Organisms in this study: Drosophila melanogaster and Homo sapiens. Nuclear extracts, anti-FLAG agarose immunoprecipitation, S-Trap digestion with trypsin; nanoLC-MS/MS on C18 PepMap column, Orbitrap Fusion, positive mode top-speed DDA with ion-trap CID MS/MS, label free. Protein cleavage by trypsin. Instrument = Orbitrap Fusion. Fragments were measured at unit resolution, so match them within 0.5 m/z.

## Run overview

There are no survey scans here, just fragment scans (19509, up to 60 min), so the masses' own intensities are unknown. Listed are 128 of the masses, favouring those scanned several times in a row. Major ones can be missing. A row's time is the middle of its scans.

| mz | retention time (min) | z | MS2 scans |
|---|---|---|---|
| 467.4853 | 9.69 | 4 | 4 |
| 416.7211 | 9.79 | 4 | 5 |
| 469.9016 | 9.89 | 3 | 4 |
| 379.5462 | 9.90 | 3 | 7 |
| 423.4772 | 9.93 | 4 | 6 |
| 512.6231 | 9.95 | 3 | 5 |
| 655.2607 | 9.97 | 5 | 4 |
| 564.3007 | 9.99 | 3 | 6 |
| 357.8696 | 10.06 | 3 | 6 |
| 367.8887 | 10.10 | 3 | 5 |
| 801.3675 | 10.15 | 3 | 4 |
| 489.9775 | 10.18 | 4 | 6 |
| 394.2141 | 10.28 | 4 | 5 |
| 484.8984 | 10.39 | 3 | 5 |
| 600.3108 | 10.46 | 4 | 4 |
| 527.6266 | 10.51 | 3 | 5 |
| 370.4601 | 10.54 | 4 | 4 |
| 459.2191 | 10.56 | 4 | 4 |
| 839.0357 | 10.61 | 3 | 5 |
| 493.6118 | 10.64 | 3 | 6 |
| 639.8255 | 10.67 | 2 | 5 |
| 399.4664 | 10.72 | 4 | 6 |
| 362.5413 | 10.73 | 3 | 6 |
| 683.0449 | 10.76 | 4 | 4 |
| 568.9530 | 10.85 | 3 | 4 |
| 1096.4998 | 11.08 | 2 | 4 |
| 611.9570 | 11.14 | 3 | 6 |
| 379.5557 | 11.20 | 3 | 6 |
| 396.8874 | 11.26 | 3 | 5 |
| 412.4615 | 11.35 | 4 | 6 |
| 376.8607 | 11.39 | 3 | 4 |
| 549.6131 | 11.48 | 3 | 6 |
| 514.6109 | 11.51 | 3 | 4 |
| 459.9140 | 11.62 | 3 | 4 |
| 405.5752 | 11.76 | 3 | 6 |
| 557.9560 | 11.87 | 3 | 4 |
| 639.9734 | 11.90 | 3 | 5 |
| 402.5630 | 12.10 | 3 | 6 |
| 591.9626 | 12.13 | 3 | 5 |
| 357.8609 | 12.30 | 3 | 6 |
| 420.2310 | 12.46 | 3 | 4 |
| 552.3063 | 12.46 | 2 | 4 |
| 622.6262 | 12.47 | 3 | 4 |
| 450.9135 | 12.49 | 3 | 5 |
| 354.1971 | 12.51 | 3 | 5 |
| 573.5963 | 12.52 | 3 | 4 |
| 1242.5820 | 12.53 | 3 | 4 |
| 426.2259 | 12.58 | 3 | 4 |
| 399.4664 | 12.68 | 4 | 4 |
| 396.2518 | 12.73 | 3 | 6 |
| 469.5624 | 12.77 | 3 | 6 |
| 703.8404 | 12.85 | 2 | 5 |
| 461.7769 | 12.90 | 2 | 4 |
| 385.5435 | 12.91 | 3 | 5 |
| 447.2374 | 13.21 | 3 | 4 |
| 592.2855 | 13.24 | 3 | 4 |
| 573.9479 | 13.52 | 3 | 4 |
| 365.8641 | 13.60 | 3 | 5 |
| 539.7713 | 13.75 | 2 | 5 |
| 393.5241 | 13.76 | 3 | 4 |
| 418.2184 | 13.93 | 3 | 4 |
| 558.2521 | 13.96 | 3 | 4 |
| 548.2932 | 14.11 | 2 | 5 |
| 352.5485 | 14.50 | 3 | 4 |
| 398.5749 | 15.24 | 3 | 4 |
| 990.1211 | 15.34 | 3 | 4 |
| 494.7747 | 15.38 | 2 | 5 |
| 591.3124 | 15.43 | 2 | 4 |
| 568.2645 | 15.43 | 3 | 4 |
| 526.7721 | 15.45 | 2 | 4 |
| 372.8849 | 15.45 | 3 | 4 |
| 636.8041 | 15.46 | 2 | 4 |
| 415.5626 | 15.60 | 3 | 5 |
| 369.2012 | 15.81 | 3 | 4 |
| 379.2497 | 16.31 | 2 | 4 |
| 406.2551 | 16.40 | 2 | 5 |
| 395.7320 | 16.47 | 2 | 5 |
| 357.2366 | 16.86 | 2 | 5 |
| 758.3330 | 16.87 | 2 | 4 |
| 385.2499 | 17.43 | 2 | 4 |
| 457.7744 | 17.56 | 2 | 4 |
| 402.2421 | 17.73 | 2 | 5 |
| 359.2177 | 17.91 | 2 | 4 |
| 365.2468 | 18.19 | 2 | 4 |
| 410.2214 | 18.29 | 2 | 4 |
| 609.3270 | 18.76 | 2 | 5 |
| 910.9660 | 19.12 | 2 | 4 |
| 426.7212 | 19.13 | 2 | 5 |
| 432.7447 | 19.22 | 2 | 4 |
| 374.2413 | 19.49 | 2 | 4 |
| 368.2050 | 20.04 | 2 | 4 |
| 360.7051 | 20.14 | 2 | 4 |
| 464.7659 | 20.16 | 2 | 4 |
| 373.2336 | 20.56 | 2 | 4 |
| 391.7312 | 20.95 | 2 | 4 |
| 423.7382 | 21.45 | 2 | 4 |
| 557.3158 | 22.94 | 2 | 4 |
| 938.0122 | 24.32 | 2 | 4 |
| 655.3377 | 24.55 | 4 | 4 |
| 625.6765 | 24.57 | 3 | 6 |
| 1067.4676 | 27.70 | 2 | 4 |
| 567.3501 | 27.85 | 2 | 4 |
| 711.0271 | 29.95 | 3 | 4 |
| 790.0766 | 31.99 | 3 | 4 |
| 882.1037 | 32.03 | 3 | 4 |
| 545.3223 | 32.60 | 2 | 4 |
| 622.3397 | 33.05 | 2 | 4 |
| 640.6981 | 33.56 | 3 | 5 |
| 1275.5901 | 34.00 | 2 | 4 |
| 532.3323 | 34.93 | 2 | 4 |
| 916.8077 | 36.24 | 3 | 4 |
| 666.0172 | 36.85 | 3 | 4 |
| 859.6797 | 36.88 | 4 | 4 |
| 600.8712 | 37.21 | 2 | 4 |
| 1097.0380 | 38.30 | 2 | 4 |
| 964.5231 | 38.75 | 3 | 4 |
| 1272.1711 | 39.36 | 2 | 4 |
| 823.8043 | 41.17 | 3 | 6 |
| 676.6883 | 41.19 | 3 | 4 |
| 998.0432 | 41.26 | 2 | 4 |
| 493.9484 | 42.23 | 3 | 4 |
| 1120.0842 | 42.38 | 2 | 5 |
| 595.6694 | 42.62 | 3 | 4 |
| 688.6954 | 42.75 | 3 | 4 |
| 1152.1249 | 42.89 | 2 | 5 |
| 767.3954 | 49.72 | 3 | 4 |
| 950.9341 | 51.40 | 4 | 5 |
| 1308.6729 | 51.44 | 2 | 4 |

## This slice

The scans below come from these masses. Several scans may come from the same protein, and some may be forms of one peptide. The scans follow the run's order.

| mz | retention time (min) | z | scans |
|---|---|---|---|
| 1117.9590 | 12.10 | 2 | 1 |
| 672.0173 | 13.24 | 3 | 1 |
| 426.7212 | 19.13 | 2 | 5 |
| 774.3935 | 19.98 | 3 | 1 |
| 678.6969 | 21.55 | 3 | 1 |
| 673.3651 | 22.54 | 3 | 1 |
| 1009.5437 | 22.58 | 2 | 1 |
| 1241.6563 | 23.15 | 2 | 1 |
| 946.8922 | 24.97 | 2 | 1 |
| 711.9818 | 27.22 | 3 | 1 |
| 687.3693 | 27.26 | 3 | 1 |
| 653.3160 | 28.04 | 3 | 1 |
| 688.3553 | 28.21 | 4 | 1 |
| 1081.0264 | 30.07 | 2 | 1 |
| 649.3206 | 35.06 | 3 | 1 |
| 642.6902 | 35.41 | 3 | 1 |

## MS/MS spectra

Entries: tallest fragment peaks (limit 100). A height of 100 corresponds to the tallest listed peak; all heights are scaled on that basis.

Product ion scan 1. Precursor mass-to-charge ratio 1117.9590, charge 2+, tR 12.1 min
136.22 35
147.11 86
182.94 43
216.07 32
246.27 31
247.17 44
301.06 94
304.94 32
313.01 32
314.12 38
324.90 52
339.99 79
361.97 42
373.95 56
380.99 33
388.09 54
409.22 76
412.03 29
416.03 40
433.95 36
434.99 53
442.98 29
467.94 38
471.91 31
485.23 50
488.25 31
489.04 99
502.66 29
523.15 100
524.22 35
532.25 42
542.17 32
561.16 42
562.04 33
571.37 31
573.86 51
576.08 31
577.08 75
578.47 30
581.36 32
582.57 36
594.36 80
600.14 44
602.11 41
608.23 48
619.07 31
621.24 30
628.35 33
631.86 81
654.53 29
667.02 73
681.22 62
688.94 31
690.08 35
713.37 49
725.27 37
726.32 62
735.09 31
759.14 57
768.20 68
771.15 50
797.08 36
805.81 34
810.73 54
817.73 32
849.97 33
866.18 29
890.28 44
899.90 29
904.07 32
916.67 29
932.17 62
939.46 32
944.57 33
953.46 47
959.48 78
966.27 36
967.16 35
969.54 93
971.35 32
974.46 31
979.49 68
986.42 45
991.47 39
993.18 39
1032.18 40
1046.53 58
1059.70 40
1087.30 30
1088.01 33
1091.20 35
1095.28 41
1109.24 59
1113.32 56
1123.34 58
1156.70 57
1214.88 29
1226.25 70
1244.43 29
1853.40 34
Peptide: SGC[Carbamidomethyl]SNAESNSQSEDTSANYVK, very high
Fragment annotation: 147.11: y(1), 246.27: y(2), 409.22: y(3), 523.15: y(4), 594.36: y(5), 681.22: y(6), 1113.32: y(10), 621.24: y(11)(2+), 304.94: b(3), 577.08: b(6), 373.95: b(4)-H2O, 489.04: b(5)-NH3, 1109.24: prec-H2O(2+), 136.22: Y immonium, 524.22: y(4) 13C

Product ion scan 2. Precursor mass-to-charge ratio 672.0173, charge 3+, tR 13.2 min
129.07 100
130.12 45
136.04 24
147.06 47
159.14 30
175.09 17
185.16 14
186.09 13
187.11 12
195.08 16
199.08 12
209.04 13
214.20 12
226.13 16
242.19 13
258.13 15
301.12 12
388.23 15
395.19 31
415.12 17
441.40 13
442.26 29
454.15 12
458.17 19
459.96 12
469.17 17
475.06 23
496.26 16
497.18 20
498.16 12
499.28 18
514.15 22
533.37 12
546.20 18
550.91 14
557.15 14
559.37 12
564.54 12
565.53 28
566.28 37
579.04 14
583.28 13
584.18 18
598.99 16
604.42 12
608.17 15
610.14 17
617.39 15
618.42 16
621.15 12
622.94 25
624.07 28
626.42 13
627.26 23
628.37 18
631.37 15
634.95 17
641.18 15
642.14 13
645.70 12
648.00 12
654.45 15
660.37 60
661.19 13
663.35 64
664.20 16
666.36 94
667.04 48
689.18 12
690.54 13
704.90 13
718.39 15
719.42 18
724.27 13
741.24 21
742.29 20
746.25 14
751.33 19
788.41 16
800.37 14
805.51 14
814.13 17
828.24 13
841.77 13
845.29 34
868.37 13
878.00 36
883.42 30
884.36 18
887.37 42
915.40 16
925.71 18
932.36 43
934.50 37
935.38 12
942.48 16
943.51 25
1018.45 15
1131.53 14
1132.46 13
Peptide: KGDNVINYNIHENDKIK, very high
Fragment annotation: 147.06: y(1), 388.23: y(3), 617.39: y(5), 746.25: y(6), 883.42: y(7), 800.37: y(13)(2+), 943.51: y(16)(2+), 301.12: b(3), 415.12: b(4), 514.15: b(5), 627.26: b(6), 741.24: b(7), 1018.45: b(9), 1131.53: b(10), 566.28: b(10)(2+), 634.95: b(11)(2+), 814.13: b(14)(2+), 878.00: b(15)(2+), 934.50: b(16)(2+), 129.07: y(1)-H2O, 666.36: prec-H2O(3+), 136.04: Y immonium, 884.36: y(7) 13C

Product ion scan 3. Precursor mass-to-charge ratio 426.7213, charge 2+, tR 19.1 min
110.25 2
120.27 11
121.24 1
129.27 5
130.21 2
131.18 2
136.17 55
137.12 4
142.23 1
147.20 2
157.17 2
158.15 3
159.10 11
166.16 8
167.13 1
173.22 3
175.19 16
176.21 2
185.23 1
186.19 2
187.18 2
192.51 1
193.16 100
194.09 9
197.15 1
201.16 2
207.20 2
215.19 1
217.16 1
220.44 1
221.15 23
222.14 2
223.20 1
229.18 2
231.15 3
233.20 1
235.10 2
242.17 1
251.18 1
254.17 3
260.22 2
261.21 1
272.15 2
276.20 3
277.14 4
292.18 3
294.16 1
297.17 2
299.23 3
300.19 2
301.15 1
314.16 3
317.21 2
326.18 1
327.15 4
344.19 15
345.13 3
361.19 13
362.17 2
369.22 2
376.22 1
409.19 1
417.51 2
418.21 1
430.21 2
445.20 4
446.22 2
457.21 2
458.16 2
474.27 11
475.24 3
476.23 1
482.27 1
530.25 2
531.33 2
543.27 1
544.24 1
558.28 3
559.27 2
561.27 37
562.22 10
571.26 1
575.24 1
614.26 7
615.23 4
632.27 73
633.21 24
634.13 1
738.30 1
Peptide: GYASIWR, very high
Fragment annotation: 175.19: y(1), 361.19: y(2), 474.27: y(3), 561.27: y(4), 632.27: y(5), 221.15: b(2), 292.18: b(3), 158.15: y(1)-NH3, 344.19: y(2)-NH3, 614.26: y(5)-H2O, 193.16: a(2), 136.17: Y immonium, 159.10: W immonium, 362.17: y(2) 13C, 475.24: y(3) 13C, 562.22: y(4) 13C, 633.21: y(5) 13C

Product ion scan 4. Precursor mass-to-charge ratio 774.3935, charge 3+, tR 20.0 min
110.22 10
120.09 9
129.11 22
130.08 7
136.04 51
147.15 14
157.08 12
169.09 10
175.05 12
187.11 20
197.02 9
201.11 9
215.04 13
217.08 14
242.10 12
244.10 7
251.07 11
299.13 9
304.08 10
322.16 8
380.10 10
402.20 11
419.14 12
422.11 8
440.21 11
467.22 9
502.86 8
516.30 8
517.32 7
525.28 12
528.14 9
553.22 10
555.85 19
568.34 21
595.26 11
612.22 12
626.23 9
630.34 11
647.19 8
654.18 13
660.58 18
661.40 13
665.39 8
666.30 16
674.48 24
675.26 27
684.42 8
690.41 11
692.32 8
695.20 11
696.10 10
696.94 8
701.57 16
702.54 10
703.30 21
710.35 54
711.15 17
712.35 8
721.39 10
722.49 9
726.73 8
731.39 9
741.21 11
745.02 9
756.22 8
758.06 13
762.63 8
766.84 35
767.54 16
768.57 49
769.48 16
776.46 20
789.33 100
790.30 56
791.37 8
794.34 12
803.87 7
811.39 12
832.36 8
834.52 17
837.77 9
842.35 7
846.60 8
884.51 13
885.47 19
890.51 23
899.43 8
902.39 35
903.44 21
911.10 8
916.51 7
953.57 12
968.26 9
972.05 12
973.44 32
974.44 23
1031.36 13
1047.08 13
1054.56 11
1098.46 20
Peptide: TLSNHTGNTGDLHALPSSVPFR, very high
Fragment annotation: 175.05: y(1), 322.16: y(2), 419.14: y(3), 692.32: y(6), 789.33: y(7), 902.39: y(8), 973.44: y(9), 612.22: y(11)(2+), 834.52: y(16)(2+), 953.57: y(18)(2+), 215.04: b(2), 553.22: b(5), 654.18: b(6), 1098.46: b(11), 710.35: b(14)(2+), 766.84: b(15)(2+), 304.08: y(2)-H2O, 197.02: b(2)-H2O, 626.23: a(6), 675.26: y(6)-NH3 or b(13)(2+), 768.57: prec-H2O(3+), 120.09: F immonium, 790.30: y(7) 13C, 903.44: y(8) 13C, 974.44: y(9) 13C

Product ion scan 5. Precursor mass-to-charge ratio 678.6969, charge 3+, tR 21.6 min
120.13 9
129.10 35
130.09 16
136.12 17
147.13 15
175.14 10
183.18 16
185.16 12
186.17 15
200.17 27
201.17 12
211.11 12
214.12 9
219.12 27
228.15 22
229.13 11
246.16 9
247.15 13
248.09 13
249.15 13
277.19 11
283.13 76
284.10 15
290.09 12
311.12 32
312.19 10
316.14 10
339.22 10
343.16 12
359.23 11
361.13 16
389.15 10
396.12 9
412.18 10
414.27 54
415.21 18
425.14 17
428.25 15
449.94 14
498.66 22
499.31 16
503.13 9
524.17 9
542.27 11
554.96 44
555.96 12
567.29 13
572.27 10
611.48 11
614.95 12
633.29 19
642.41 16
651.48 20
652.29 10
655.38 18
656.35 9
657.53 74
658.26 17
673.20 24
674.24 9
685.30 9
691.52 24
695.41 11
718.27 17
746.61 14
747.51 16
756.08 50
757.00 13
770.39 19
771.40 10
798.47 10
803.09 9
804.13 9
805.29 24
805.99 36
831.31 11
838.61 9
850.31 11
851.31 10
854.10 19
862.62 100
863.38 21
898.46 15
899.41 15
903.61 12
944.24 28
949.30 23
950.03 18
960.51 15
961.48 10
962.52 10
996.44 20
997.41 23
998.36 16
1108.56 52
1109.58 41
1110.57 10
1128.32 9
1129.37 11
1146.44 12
Peptide: M[Oxidation]YNVEC[Carbamidomethyl]IPIKDIKPGLK, very high
Fragment annotation: 147.13: y(1), 414.27: y(4), 542.27: y(5), 655.38: y(6), 770.39: y(7), 449.94: y(8)(2+), 1108.56: y(10), 554.96: y(10)(2+), 611.48: y(11)(2+), 691.52: y(12)(2+), 756.08: y(13)(2+), 862.62: y(15)(2+), 944.24: y(16)(2+), 311.12: b(2), 425.14: b(3), 524.17: b(4), 129.10: y(1)-H2O, 120.13: a(1), 283.13: a(2), 898.46: y(8) or a(7), 136.12: Y immonium, 415.21: y(4) 13C, 656.35: y(6) 13C, 771.40: y(7) 13C, 1109.58: y(10) 13C

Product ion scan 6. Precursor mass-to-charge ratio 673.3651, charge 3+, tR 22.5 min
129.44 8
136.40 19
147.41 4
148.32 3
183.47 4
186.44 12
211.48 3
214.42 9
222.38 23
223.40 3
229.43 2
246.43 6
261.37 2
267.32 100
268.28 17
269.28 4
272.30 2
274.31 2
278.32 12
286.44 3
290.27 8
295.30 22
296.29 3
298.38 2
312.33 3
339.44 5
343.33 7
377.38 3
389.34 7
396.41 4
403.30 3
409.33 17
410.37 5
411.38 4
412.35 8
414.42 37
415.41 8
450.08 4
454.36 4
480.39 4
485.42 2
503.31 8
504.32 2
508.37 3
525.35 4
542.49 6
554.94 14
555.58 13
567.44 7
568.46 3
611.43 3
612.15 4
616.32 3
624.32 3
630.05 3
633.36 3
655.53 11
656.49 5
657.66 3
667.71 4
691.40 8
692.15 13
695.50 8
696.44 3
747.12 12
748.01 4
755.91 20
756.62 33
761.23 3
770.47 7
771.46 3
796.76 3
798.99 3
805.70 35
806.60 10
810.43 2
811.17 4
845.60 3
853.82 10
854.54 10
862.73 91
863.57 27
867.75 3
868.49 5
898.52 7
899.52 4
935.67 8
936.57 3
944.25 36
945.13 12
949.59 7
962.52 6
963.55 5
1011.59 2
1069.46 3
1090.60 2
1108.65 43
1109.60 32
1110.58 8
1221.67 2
Against scan 5, this peptide measures about 16.00 Da lighter. The peaks in common include that scan's y(7), y(8)(2+), y(10), y(10)(2+), y(12)(2+), y(13)(2+), y(15)(2+) and y(16)(2+). Shifted by that mass: scan 5's b(2) to 295.30, b(3) to 409.33, b(4) to 508.37.
Peptide: MYNVEC[Carbamidomethyl]IPIKDIKPGLK, very high
Fragment annotation: 414.42: y(4), 542.49: y(5), 655.53: y(6), 770.47: y(7), 450.08: y(8)(2+), 1108.65: y(10), 554.94: y(10)(2+), 691.40: y(12)(2+), 755.91: y(13)(2+), 805.70: y(14)(2+), 862.73: y(15)(2+), 944.25: y(16)(2+), 295.30: b(2), 409.33: b(3), 508.37: b(4), 747.12: y(13)-H2O(2+), 853.82: y(15)-H2O(2+), 267.32: a(2), 136.40: Y immonium, 410.37: b(3) 13C, 415.41: y(4) 13C, 656.49: y(6) 13C, 771.46: y(7) 13C, 1109.60: y(10) 13C

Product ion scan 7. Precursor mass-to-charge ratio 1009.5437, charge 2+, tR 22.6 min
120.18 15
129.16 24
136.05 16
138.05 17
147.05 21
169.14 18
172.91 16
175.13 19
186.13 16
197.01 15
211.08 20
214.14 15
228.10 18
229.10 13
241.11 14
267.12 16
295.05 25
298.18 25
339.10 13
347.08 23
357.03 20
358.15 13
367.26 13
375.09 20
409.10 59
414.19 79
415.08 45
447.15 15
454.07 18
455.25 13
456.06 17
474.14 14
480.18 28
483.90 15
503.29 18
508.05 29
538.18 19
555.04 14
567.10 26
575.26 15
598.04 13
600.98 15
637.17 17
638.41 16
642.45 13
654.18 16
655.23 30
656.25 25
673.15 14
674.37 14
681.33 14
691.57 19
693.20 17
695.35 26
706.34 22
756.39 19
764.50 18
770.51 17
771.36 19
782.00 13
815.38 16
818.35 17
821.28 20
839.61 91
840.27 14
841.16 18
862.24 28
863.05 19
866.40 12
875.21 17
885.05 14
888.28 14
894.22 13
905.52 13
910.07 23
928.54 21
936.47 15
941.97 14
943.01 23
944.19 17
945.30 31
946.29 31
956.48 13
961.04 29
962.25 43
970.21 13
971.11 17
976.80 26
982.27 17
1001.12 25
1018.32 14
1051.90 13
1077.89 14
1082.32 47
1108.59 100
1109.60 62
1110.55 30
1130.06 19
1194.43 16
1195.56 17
The same neutral mass as scan 6, in a different charge state and at about the same time. The peaks in common include scan 6's b(2), b(3), b(4), y(4), y(6), y(7), y(10) and y(12)(2+).
Peptide: MYNVEC[Carbamidomethyl]IPIKDIKPGLK, very high
Fragment annotation: 147.05: y(1), 414.19: y(4), 655.23: y(6), 770.51: y(7), 1108.59: y(10), 691.57: y(12)(2+), 295.05: b(2), 409.10: b(3), 508.05: b(4), 637.17: b(5), 267.12: a(2), 480.18: a(4), 136.05: Y immonium, 1109.60: y(10) 13C

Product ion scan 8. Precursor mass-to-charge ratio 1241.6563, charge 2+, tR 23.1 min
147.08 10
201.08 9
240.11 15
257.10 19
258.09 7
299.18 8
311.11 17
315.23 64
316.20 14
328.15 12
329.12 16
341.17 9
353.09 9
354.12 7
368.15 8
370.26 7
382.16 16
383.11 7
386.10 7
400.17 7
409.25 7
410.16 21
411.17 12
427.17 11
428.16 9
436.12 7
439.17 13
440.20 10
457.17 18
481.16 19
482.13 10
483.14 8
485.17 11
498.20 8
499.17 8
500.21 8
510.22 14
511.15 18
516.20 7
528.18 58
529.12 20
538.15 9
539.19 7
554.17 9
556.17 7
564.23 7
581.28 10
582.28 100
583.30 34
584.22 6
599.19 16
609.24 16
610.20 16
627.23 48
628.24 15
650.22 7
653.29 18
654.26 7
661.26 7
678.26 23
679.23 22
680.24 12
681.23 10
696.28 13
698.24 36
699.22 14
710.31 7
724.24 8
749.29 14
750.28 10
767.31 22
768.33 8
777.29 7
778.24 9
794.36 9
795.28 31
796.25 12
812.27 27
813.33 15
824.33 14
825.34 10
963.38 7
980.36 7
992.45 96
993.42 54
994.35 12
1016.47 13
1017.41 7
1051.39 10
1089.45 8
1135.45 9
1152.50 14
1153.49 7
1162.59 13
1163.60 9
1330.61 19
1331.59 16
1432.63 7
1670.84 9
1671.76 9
Peptide: AEQQAVANPAATPAGLPAGGGAPGLPAK, very high
Fragment annotation: 147.08: y(1), 315.23: y(3), 428.16: y(4), 485.17: y(5), 582.28: y(6), 653.29: y(7), 710.31: y(8), 767.31: y(9), 824.33: y(10), 992.45: y(12), 1162.59: y(14), 1330.61: y(16), 1670.84: y(20), 329.12: b(3), 457.17: b(4), 528.18: b(5), 627.23: b(6), 698.24: b(7), 812.27: b(8), 980.36: b(10), 1051.39: b(11), 1152.50: b(12), 410.16: y(4)-H2O, 564.23: y(6)-H2O, 749.29: y(9)-H2O, 311.11: b(3)-H2O, 439.17: b(4)-H2O, 510.22: b(5)-H2O, 511.15: b(5)-NH3, 609.24: b(6)-H2O, 794.36: b(8)-H2O, 795.28: b(8)-NH3, 963.38: b(10)-NH3, 1135.45: b(12)-NH3, 599.19: a(6), 201.08: b(2) or y(2)-NH3, 529.12: b(5) 13C, 583.30: y(6) 13C, 628.24: b(6) 13C, 654.26: y(7) 13C, 699.22: b(7) 13C, 768.33: y(9) 13C, 796.25: b(8)-NH3 13C, 813.33: b(8) 13C, 993.42: y(12) 13C, 1153.49: b(12) 13C, 1163.60: y(14) 13C, 1331.59: y(16) 13C, 1671.76: y(20) 13C

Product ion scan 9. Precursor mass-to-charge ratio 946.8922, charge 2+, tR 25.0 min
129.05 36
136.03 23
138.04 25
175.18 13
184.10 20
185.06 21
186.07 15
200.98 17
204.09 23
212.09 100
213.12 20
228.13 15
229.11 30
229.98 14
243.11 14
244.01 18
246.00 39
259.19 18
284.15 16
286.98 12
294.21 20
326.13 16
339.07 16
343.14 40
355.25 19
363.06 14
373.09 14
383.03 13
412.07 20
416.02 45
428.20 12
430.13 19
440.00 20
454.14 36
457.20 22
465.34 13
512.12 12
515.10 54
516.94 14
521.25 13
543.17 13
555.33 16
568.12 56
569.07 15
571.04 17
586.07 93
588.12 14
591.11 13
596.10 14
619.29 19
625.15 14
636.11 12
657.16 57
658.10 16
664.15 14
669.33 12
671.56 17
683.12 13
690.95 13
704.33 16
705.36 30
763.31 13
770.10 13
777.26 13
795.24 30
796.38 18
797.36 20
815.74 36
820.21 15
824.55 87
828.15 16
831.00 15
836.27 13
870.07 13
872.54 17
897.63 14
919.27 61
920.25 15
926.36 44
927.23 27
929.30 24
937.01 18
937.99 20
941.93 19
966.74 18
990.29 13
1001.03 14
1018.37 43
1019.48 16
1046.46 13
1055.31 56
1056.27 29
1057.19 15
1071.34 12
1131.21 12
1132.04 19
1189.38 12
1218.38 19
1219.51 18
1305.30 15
Peptide: MNPNMSYEMNINC[Carbamidomethyl]FK, very high
Fragment annotation: 294.21: y(2), 454.14: y(3), 568.12: y(4), 795.24: y(6), 926.36: y(7), 1055.31: y(8), 1218.38: y(9), 1305.30: y(10), 824.55: y(13)(2+), 246.00: b(2), 343.14: b(3), 457.20: b(4), 588.12: b(5), 129.05: y(1)-H2O, 777.26: y(6)-H2O, 228.13: b(2)-H2O, 229.11: b(2)-NH3, 326.13: b(3)-NH3, 440.00: b(4)-NH3, 571.04: b(5)-NH3, 657.16: b(6)-H2O, 820.21: b(7)-H2O, 937.99: prec-H2O(2+), 136.03: Y immonium, 569.07: y(4) 13C, 796.38: y(6) 13C, 927.23: y(7) 13C, 1056.27: y(8) 13C, 1219.51: y(9) 13C

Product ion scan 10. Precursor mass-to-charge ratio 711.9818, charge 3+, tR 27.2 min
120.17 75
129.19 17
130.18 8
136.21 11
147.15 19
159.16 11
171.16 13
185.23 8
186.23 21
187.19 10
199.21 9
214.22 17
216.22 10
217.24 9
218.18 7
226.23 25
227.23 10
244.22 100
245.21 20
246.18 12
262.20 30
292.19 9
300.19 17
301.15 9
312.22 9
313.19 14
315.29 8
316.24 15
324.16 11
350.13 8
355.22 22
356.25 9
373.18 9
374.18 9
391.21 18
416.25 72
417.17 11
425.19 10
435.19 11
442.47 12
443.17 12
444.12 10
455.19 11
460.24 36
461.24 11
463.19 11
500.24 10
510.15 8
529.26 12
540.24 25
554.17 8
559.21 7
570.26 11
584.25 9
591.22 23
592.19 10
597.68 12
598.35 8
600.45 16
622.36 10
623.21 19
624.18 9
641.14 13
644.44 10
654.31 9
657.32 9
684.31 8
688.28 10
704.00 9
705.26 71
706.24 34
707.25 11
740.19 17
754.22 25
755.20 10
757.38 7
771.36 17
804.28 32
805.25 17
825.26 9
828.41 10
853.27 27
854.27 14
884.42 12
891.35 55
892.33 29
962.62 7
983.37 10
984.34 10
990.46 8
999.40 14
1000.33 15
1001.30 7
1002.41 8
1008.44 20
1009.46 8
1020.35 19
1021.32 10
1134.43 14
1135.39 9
Peptide: IGEYC[Carbamidomethyl]MVFNESVNMSEPK, very high
Fragment annotation: 147.15: y(1), 244.22: y(2), 373.18: y(3), 460.24: y(4), 591.22: y(5), 705.26: y(6), 804.28: y(7), 891.35: y(8), 1020.35: y(9), 1134.43: y(10), 641.14: y(11)(2+), 300.19: b(3), 463.19: b(4), 623.21: b(5), 754.22: b(6), 853.27: b(7), 1000.33: b(8), 622.36: b(10)(2+), 443.17: y(4)-NH3, 688.28: y(6)-NH3, 435.19: a(4), 825.26: a(7), 120.17: F immonium, 461.24: y(4) 13C, 592.19: y(5) 13C, 624.18: b(5) 13C, 706.24: y(6) 13C, 755.20: b(6) 13C, 805.25: y(7) 13C, 854.27: b(7) 13C, 892.33: y(8) 13C, 1001.30: b(8) 13C, 1021.32: y(9) 13C, 1135.39: y(10) 13C

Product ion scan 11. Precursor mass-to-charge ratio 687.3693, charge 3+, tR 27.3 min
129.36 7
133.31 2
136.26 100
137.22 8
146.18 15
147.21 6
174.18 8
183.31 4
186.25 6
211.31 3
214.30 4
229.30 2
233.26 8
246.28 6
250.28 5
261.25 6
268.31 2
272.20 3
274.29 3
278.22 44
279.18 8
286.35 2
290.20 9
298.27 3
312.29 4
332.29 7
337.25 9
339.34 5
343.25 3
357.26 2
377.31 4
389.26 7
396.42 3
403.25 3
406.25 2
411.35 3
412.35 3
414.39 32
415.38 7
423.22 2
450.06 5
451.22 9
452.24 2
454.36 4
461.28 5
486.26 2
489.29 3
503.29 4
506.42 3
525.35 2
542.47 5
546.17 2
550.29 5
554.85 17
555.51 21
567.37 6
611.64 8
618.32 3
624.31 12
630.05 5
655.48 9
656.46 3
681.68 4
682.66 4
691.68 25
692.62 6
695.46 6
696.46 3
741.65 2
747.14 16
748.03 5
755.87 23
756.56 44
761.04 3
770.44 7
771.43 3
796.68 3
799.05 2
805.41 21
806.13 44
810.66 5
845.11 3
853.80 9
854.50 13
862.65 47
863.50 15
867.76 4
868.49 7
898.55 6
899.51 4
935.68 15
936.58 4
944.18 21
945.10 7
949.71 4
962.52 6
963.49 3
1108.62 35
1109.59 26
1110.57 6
Compared with scan 6, the neutral mass is about 42.01 Da heavier. Shared peaks include scan 6's y(7), y(10), y(10)(2+), y(12)(2+), y(13)(2+), y(14)(2+), y(15)(2+) and y(16)(2+). Moved by the same mass: that scan's b(2) to 337.25, b(3) to 451.22, b(4) to 550.29.
Peptide: [Acetyl]-MYNVEC[Carbamidomethyl]IPIKDIKPGLK, very high
Fragment annotation: 414.39: y(4), 542.47: y(5), 655.48: y(6), 770.44: y(7), 898.55: y(8), 506.42: y(9)(2+), 1108.62: y(10), 554.85: y(10)(2+), 611.64: y(11)(2+), 691.68: y(12)(2+), 755.87: y(13)(2+), 805.41: y(14)(2+), 862.65: y(15)(2+), 944.18: y(16)(2+), 174.18: b(1), 337.25: b(2), 451.22: b(3), 550.29: b(4), 747.14: y(13)-H2O(2+), 853.80: y(15)-H2O(2+), 146.18: a(1), 423.22: a(3), 136.26: Y immonium, 415.38: y(4) 13C, 452.24: b(3) 13C, 656.46: y(6) 13C, 771.43: y(7) 13C, 899.51: y(8) 13C, 1109.59: y(10) 13C

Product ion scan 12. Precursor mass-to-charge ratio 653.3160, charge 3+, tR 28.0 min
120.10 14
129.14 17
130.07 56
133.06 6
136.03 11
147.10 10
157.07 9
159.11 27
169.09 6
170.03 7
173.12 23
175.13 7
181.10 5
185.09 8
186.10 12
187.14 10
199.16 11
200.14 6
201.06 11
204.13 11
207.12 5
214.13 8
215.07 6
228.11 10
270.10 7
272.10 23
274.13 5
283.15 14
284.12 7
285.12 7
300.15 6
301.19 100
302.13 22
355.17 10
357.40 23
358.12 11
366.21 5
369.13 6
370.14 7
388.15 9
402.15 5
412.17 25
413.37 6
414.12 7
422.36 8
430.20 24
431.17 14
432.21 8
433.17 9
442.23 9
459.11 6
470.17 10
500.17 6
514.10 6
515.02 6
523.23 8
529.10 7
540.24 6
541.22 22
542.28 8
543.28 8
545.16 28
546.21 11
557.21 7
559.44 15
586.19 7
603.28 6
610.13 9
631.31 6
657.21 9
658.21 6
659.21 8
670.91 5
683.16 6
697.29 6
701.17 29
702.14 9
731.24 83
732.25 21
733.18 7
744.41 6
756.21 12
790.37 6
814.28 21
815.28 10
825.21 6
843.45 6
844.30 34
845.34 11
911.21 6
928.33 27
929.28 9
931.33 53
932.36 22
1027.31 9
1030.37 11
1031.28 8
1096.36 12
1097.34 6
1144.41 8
Peptide: VGDPTAC[Carbamidomethyl]INVSIWDEPGK, very high
Fragment annotation: 147.10: y(1), 204.13: y(2), 301.19: y(3), 430.20: y(4), 545.16: y(5), 731.24: y(6), 366.21: y(6)(2+), 844.30: y(7), 931.33: y(8), 1030.37: y(9), 1144.41: y(10), 157.07: b(2), 272.10: b(3), 369.13: b(4), 470.17: b(5), 541.22: b(6), 701.17: b(7), 814.28: b(8), 928.33: b(9), 1027.31: b(10), 130.07: y(1)-NH3, 412.17: y(4)-H2O, 523.23: b(6)-H2O, 683.16: b(7)-H2O, 159.11: W immonium, 542.28: b(6) 13C, 546.21: y(5) 13C, 702.14: b(7) 13C, 732.25: y(6) 13C, 815.28: b(8) 13C, 845.34: y(7) 13C, 929.28: b(9) 13C, 932.36: y(8) 13C, 1031.28: y(9) 13C

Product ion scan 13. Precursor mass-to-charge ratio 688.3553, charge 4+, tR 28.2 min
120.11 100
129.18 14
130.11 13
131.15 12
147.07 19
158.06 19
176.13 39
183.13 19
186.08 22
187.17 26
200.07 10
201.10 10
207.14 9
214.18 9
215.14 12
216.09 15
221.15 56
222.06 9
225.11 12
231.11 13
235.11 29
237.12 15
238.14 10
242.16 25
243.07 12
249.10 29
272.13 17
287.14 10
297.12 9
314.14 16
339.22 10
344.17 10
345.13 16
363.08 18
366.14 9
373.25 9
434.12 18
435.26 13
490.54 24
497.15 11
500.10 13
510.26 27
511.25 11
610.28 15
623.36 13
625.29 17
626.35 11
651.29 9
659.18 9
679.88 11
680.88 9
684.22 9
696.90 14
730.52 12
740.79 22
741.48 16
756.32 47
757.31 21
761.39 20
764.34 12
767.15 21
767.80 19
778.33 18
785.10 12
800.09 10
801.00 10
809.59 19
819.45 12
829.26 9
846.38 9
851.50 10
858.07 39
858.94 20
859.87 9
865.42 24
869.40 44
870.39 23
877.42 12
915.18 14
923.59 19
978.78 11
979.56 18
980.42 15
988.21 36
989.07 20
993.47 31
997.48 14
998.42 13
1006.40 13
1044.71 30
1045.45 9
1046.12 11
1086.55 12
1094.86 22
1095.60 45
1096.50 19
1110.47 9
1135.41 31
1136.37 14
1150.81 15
Peptide: FTNAQTLEMPHPISSVQIMDHLIK, very high
Fragment annotation: 147.07: y(1), 373.25: y(3), 510.26: y(4), 625.29: y(5), 756.32: y(6), 869.40: y(7), 997.48: y(8), 809.59: y(14)(2+), 858.07: y(15)(2+), 923.59: y(16)(2+), 988.21: y(17)(2+), 1044.71: y(18)(2+), 249.10: b(2), 363.08: b(3), 434.12: b(4), 242.16: y(2)-H2O, 345.13: b(3)-H2O, 221.15: a(2), 740.79: b(13)(2+) or y(13)(2+), 877.42: b(16)(2+) or a(8), 120.11: F immonium, 511.25: y(4) 13C, 757.31: y(6) 13C, 870.39: y(7) 13C

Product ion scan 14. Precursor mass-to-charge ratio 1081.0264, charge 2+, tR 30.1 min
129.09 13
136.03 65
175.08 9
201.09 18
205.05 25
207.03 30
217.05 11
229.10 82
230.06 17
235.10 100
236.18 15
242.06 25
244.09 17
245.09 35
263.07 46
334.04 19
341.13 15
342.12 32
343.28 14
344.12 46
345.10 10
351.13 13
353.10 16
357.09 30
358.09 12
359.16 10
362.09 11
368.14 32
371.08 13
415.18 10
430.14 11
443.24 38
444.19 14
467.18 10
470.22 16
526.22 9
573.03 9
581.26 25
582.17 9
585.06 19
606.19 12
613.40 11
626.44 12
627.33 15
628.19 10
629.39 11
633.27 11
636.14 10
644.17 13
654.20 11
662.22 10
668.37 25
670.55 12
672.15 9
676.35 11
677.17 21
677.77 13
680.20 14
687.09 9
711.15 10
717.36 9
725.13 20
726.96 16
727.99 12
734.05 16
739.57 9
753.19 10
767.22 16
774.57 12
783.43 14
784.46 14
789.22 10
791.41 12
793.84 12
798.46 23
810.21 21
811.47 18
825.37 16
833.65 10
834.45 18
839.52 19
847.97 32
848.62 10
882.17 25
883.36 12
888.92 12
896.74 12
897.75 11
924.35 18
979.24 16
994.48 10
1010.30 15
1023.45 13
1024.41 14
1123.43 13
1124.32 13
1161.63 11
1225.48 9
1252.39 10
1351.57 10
Peptide: VELQDSVTENHVPFVVYAD, very high
Fragment annotation: 205.05: y(2), 368.14: y(3), 467.18: y(4), 810.21: y(7), 229.10: b(2), 342.12: b(3), 470.22: b(4), 672.15: b(6), 1351.57: b(12), 847.97: b(15)(2+), 654.20: b(6)-H2O, 201.09: a(2), 136.03: Y immonium

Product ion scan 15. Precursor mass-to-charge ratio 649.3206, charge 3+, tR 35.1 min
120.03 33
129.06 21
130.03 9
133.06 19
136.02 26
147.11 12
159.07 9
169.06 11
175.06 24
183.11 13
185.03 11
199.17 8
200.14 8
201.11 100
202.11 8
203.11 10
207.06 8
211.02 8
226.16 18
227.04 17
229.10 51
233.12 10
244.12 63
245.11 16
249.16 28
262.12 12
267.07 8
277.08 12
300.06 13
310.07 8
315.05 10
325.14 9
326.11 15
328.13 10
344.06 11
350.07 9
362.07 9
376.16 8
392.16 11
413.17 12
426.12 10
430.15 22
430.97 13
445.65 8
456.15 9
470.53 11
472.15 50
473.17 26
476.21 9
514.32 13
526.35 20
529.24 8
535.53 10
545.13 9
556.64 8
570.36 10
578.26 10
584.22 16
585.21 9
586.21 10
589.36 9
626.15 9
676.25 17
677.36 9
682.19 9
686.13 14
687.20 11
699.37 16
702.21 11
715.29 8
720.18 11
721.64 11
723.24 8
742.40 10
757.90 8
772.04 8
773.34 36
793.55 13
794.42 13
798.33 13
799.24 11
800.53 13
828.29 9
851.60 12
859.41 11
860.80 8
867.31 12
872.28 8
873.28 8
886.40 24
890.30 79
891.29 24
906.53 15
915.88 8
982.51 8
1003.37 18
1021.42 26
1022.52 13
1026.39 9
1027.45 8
Peptide: DIMAFVEHLPTFDGTPR, very high
Fragment annotation: 175.06: y(1), 430.15: y(4), 545.13: y(5), 890.30: y(8), 445.65: y(8)(2+), 1003.37: y(9), 859.41: y(15)(2+), 915.88: y(16)(2+), 229.10: b(2), 578.26: b(5), 472.15: b(8)(2+), 529.24: b(9)(2+), 886.40: b(16)(2+), 872.28: y(8)-H2O, 211.02: b(2)-H2O, 201.11: a(2), 413.17: y(4)-NH3 or b(4)-H2O, 120.03: F immonium, 891.29: y(8) 13C

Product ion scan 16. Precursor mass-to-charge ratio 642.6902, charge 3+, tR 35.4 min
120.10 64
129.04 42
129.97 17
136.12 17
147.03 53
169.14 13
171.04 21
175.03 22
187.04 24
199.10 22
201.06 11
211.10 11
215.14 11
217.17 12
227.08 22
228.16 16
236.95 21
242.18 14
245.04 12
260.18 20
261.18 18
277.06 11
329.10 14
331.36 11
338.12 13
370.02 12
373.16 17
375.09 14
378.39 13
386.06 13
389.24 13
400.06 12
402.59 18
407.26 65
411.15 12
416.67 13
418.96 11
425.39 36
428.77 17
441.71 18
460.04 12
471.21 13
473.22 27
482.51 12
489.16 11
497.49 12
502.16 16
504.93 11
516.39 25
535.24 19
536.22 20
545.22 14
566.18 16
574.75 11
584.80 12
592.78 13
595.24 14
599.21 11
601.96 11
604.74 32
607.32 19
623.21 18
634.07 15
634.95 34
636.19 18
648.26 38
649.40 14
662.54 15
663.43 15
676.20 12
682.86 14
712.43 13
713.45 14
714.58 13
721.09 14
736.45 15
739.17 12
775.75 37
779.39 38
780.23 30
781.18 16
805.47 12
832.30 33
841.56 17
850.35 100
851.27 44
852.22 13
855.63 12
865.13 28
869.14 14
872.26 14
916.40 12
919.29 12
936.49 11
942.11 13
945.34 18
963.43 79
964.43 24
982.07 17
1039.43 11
Peptide: SLHPEAGGTLLAMLQFLK, very high
Fragment annotation: 147.03: y(1), 260.18: y(2), 407.26: y(3), 535.24: y(4), 648.26: y(5), 779.39: y(6), 201.06: b(2), 338.12: b(3), 129.04: y(1)-H2O, 482.51: b(10)(2+) or y(8)(2+), 832.30: y(7)-H2O or b(9)-H2O, 850.35: y(7) or b(9), 963.43: y(8) or b(10), 120.10: F immonium, 649.40: y(5) 13C

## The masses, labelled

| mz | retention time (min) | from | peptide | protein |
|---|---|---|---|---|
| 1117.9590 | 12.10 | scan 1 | SGC[Carbamidomethyl]SNAESNSQSEDTSANYVK | pho |
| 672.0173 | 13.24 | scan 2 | KGDNVINYNIHENDKIK | pho |
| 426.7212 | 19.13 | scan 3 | GYASIWR | CG5181 |
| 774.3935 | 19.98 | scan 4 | TLSNHTGNTGDLHALPSSVPFR | pho |
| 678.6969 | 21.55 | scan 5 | M[Oxidation]YNVEC[Carbamidomethyl]IPIKDIKPGLK | CG5181 |
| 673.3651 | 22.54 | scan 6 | MYNVEC[Carbamidomethyl]IPIKDIKPGLK | CG5181 |
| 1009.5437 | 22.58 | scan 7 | MYNVEC[Carbamidomethyl]IPIKDIKPGLK | CG5181 |
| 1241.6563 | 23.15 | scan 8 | AEQQAVANPAATPAGLPAGGGAPGLPAK | CG5181 |
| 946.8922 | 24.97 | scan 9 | MNPNMSYEMNINC[Carbamidomethyl]FK | pho |
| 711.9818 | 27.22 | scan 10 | IGEYC[Carbamidomethyl]MVFNESVNMSEPK | CG5181 |
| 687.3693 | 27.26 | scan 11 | [Acetyl]-MYNVEC[Carbamidomethyl]IPIKDIKPGLK | CG5181 |
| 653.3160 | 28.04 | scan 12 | VGDPTAC[Carbamidomethyl]INVSIWDEPGK | CG5181 |
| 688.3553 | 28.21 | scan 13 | FTNAQTLEMPHPISSVQIMDHLIK | pho |
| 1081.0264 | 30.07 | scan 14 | VELQDSVTENHVPFVVYAD | pho |
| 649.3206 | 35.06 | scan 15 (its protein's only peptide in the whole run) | DIMAFVEHLPTFDGTPR | gag (rests on one peptide) |
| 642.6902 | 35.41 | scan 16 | SLHPEAGGTLLAMLQFLK | SD06427p (Q960D6) |

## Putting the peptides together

- Scans 1, 2, 4, 9, 13 and 14: 6 peptides of Polycomb protein PHO (pho, Q8ST83, Drosophila melanogaster). These scans cover residues 52-68, 80-94, 215-238, 289-310 and 481-520 of its 520 residues.
- Scans 3, 5, 6, 7, 8, 10, 11 and 12: 5 peptides of SOSS complex subunit B homolog (CG5181, Q9VM17, Drosophila melanogaster). These scans cover residues 1-17, 45-62, 75-81, 97-114 and 116-143 of its 204 residues.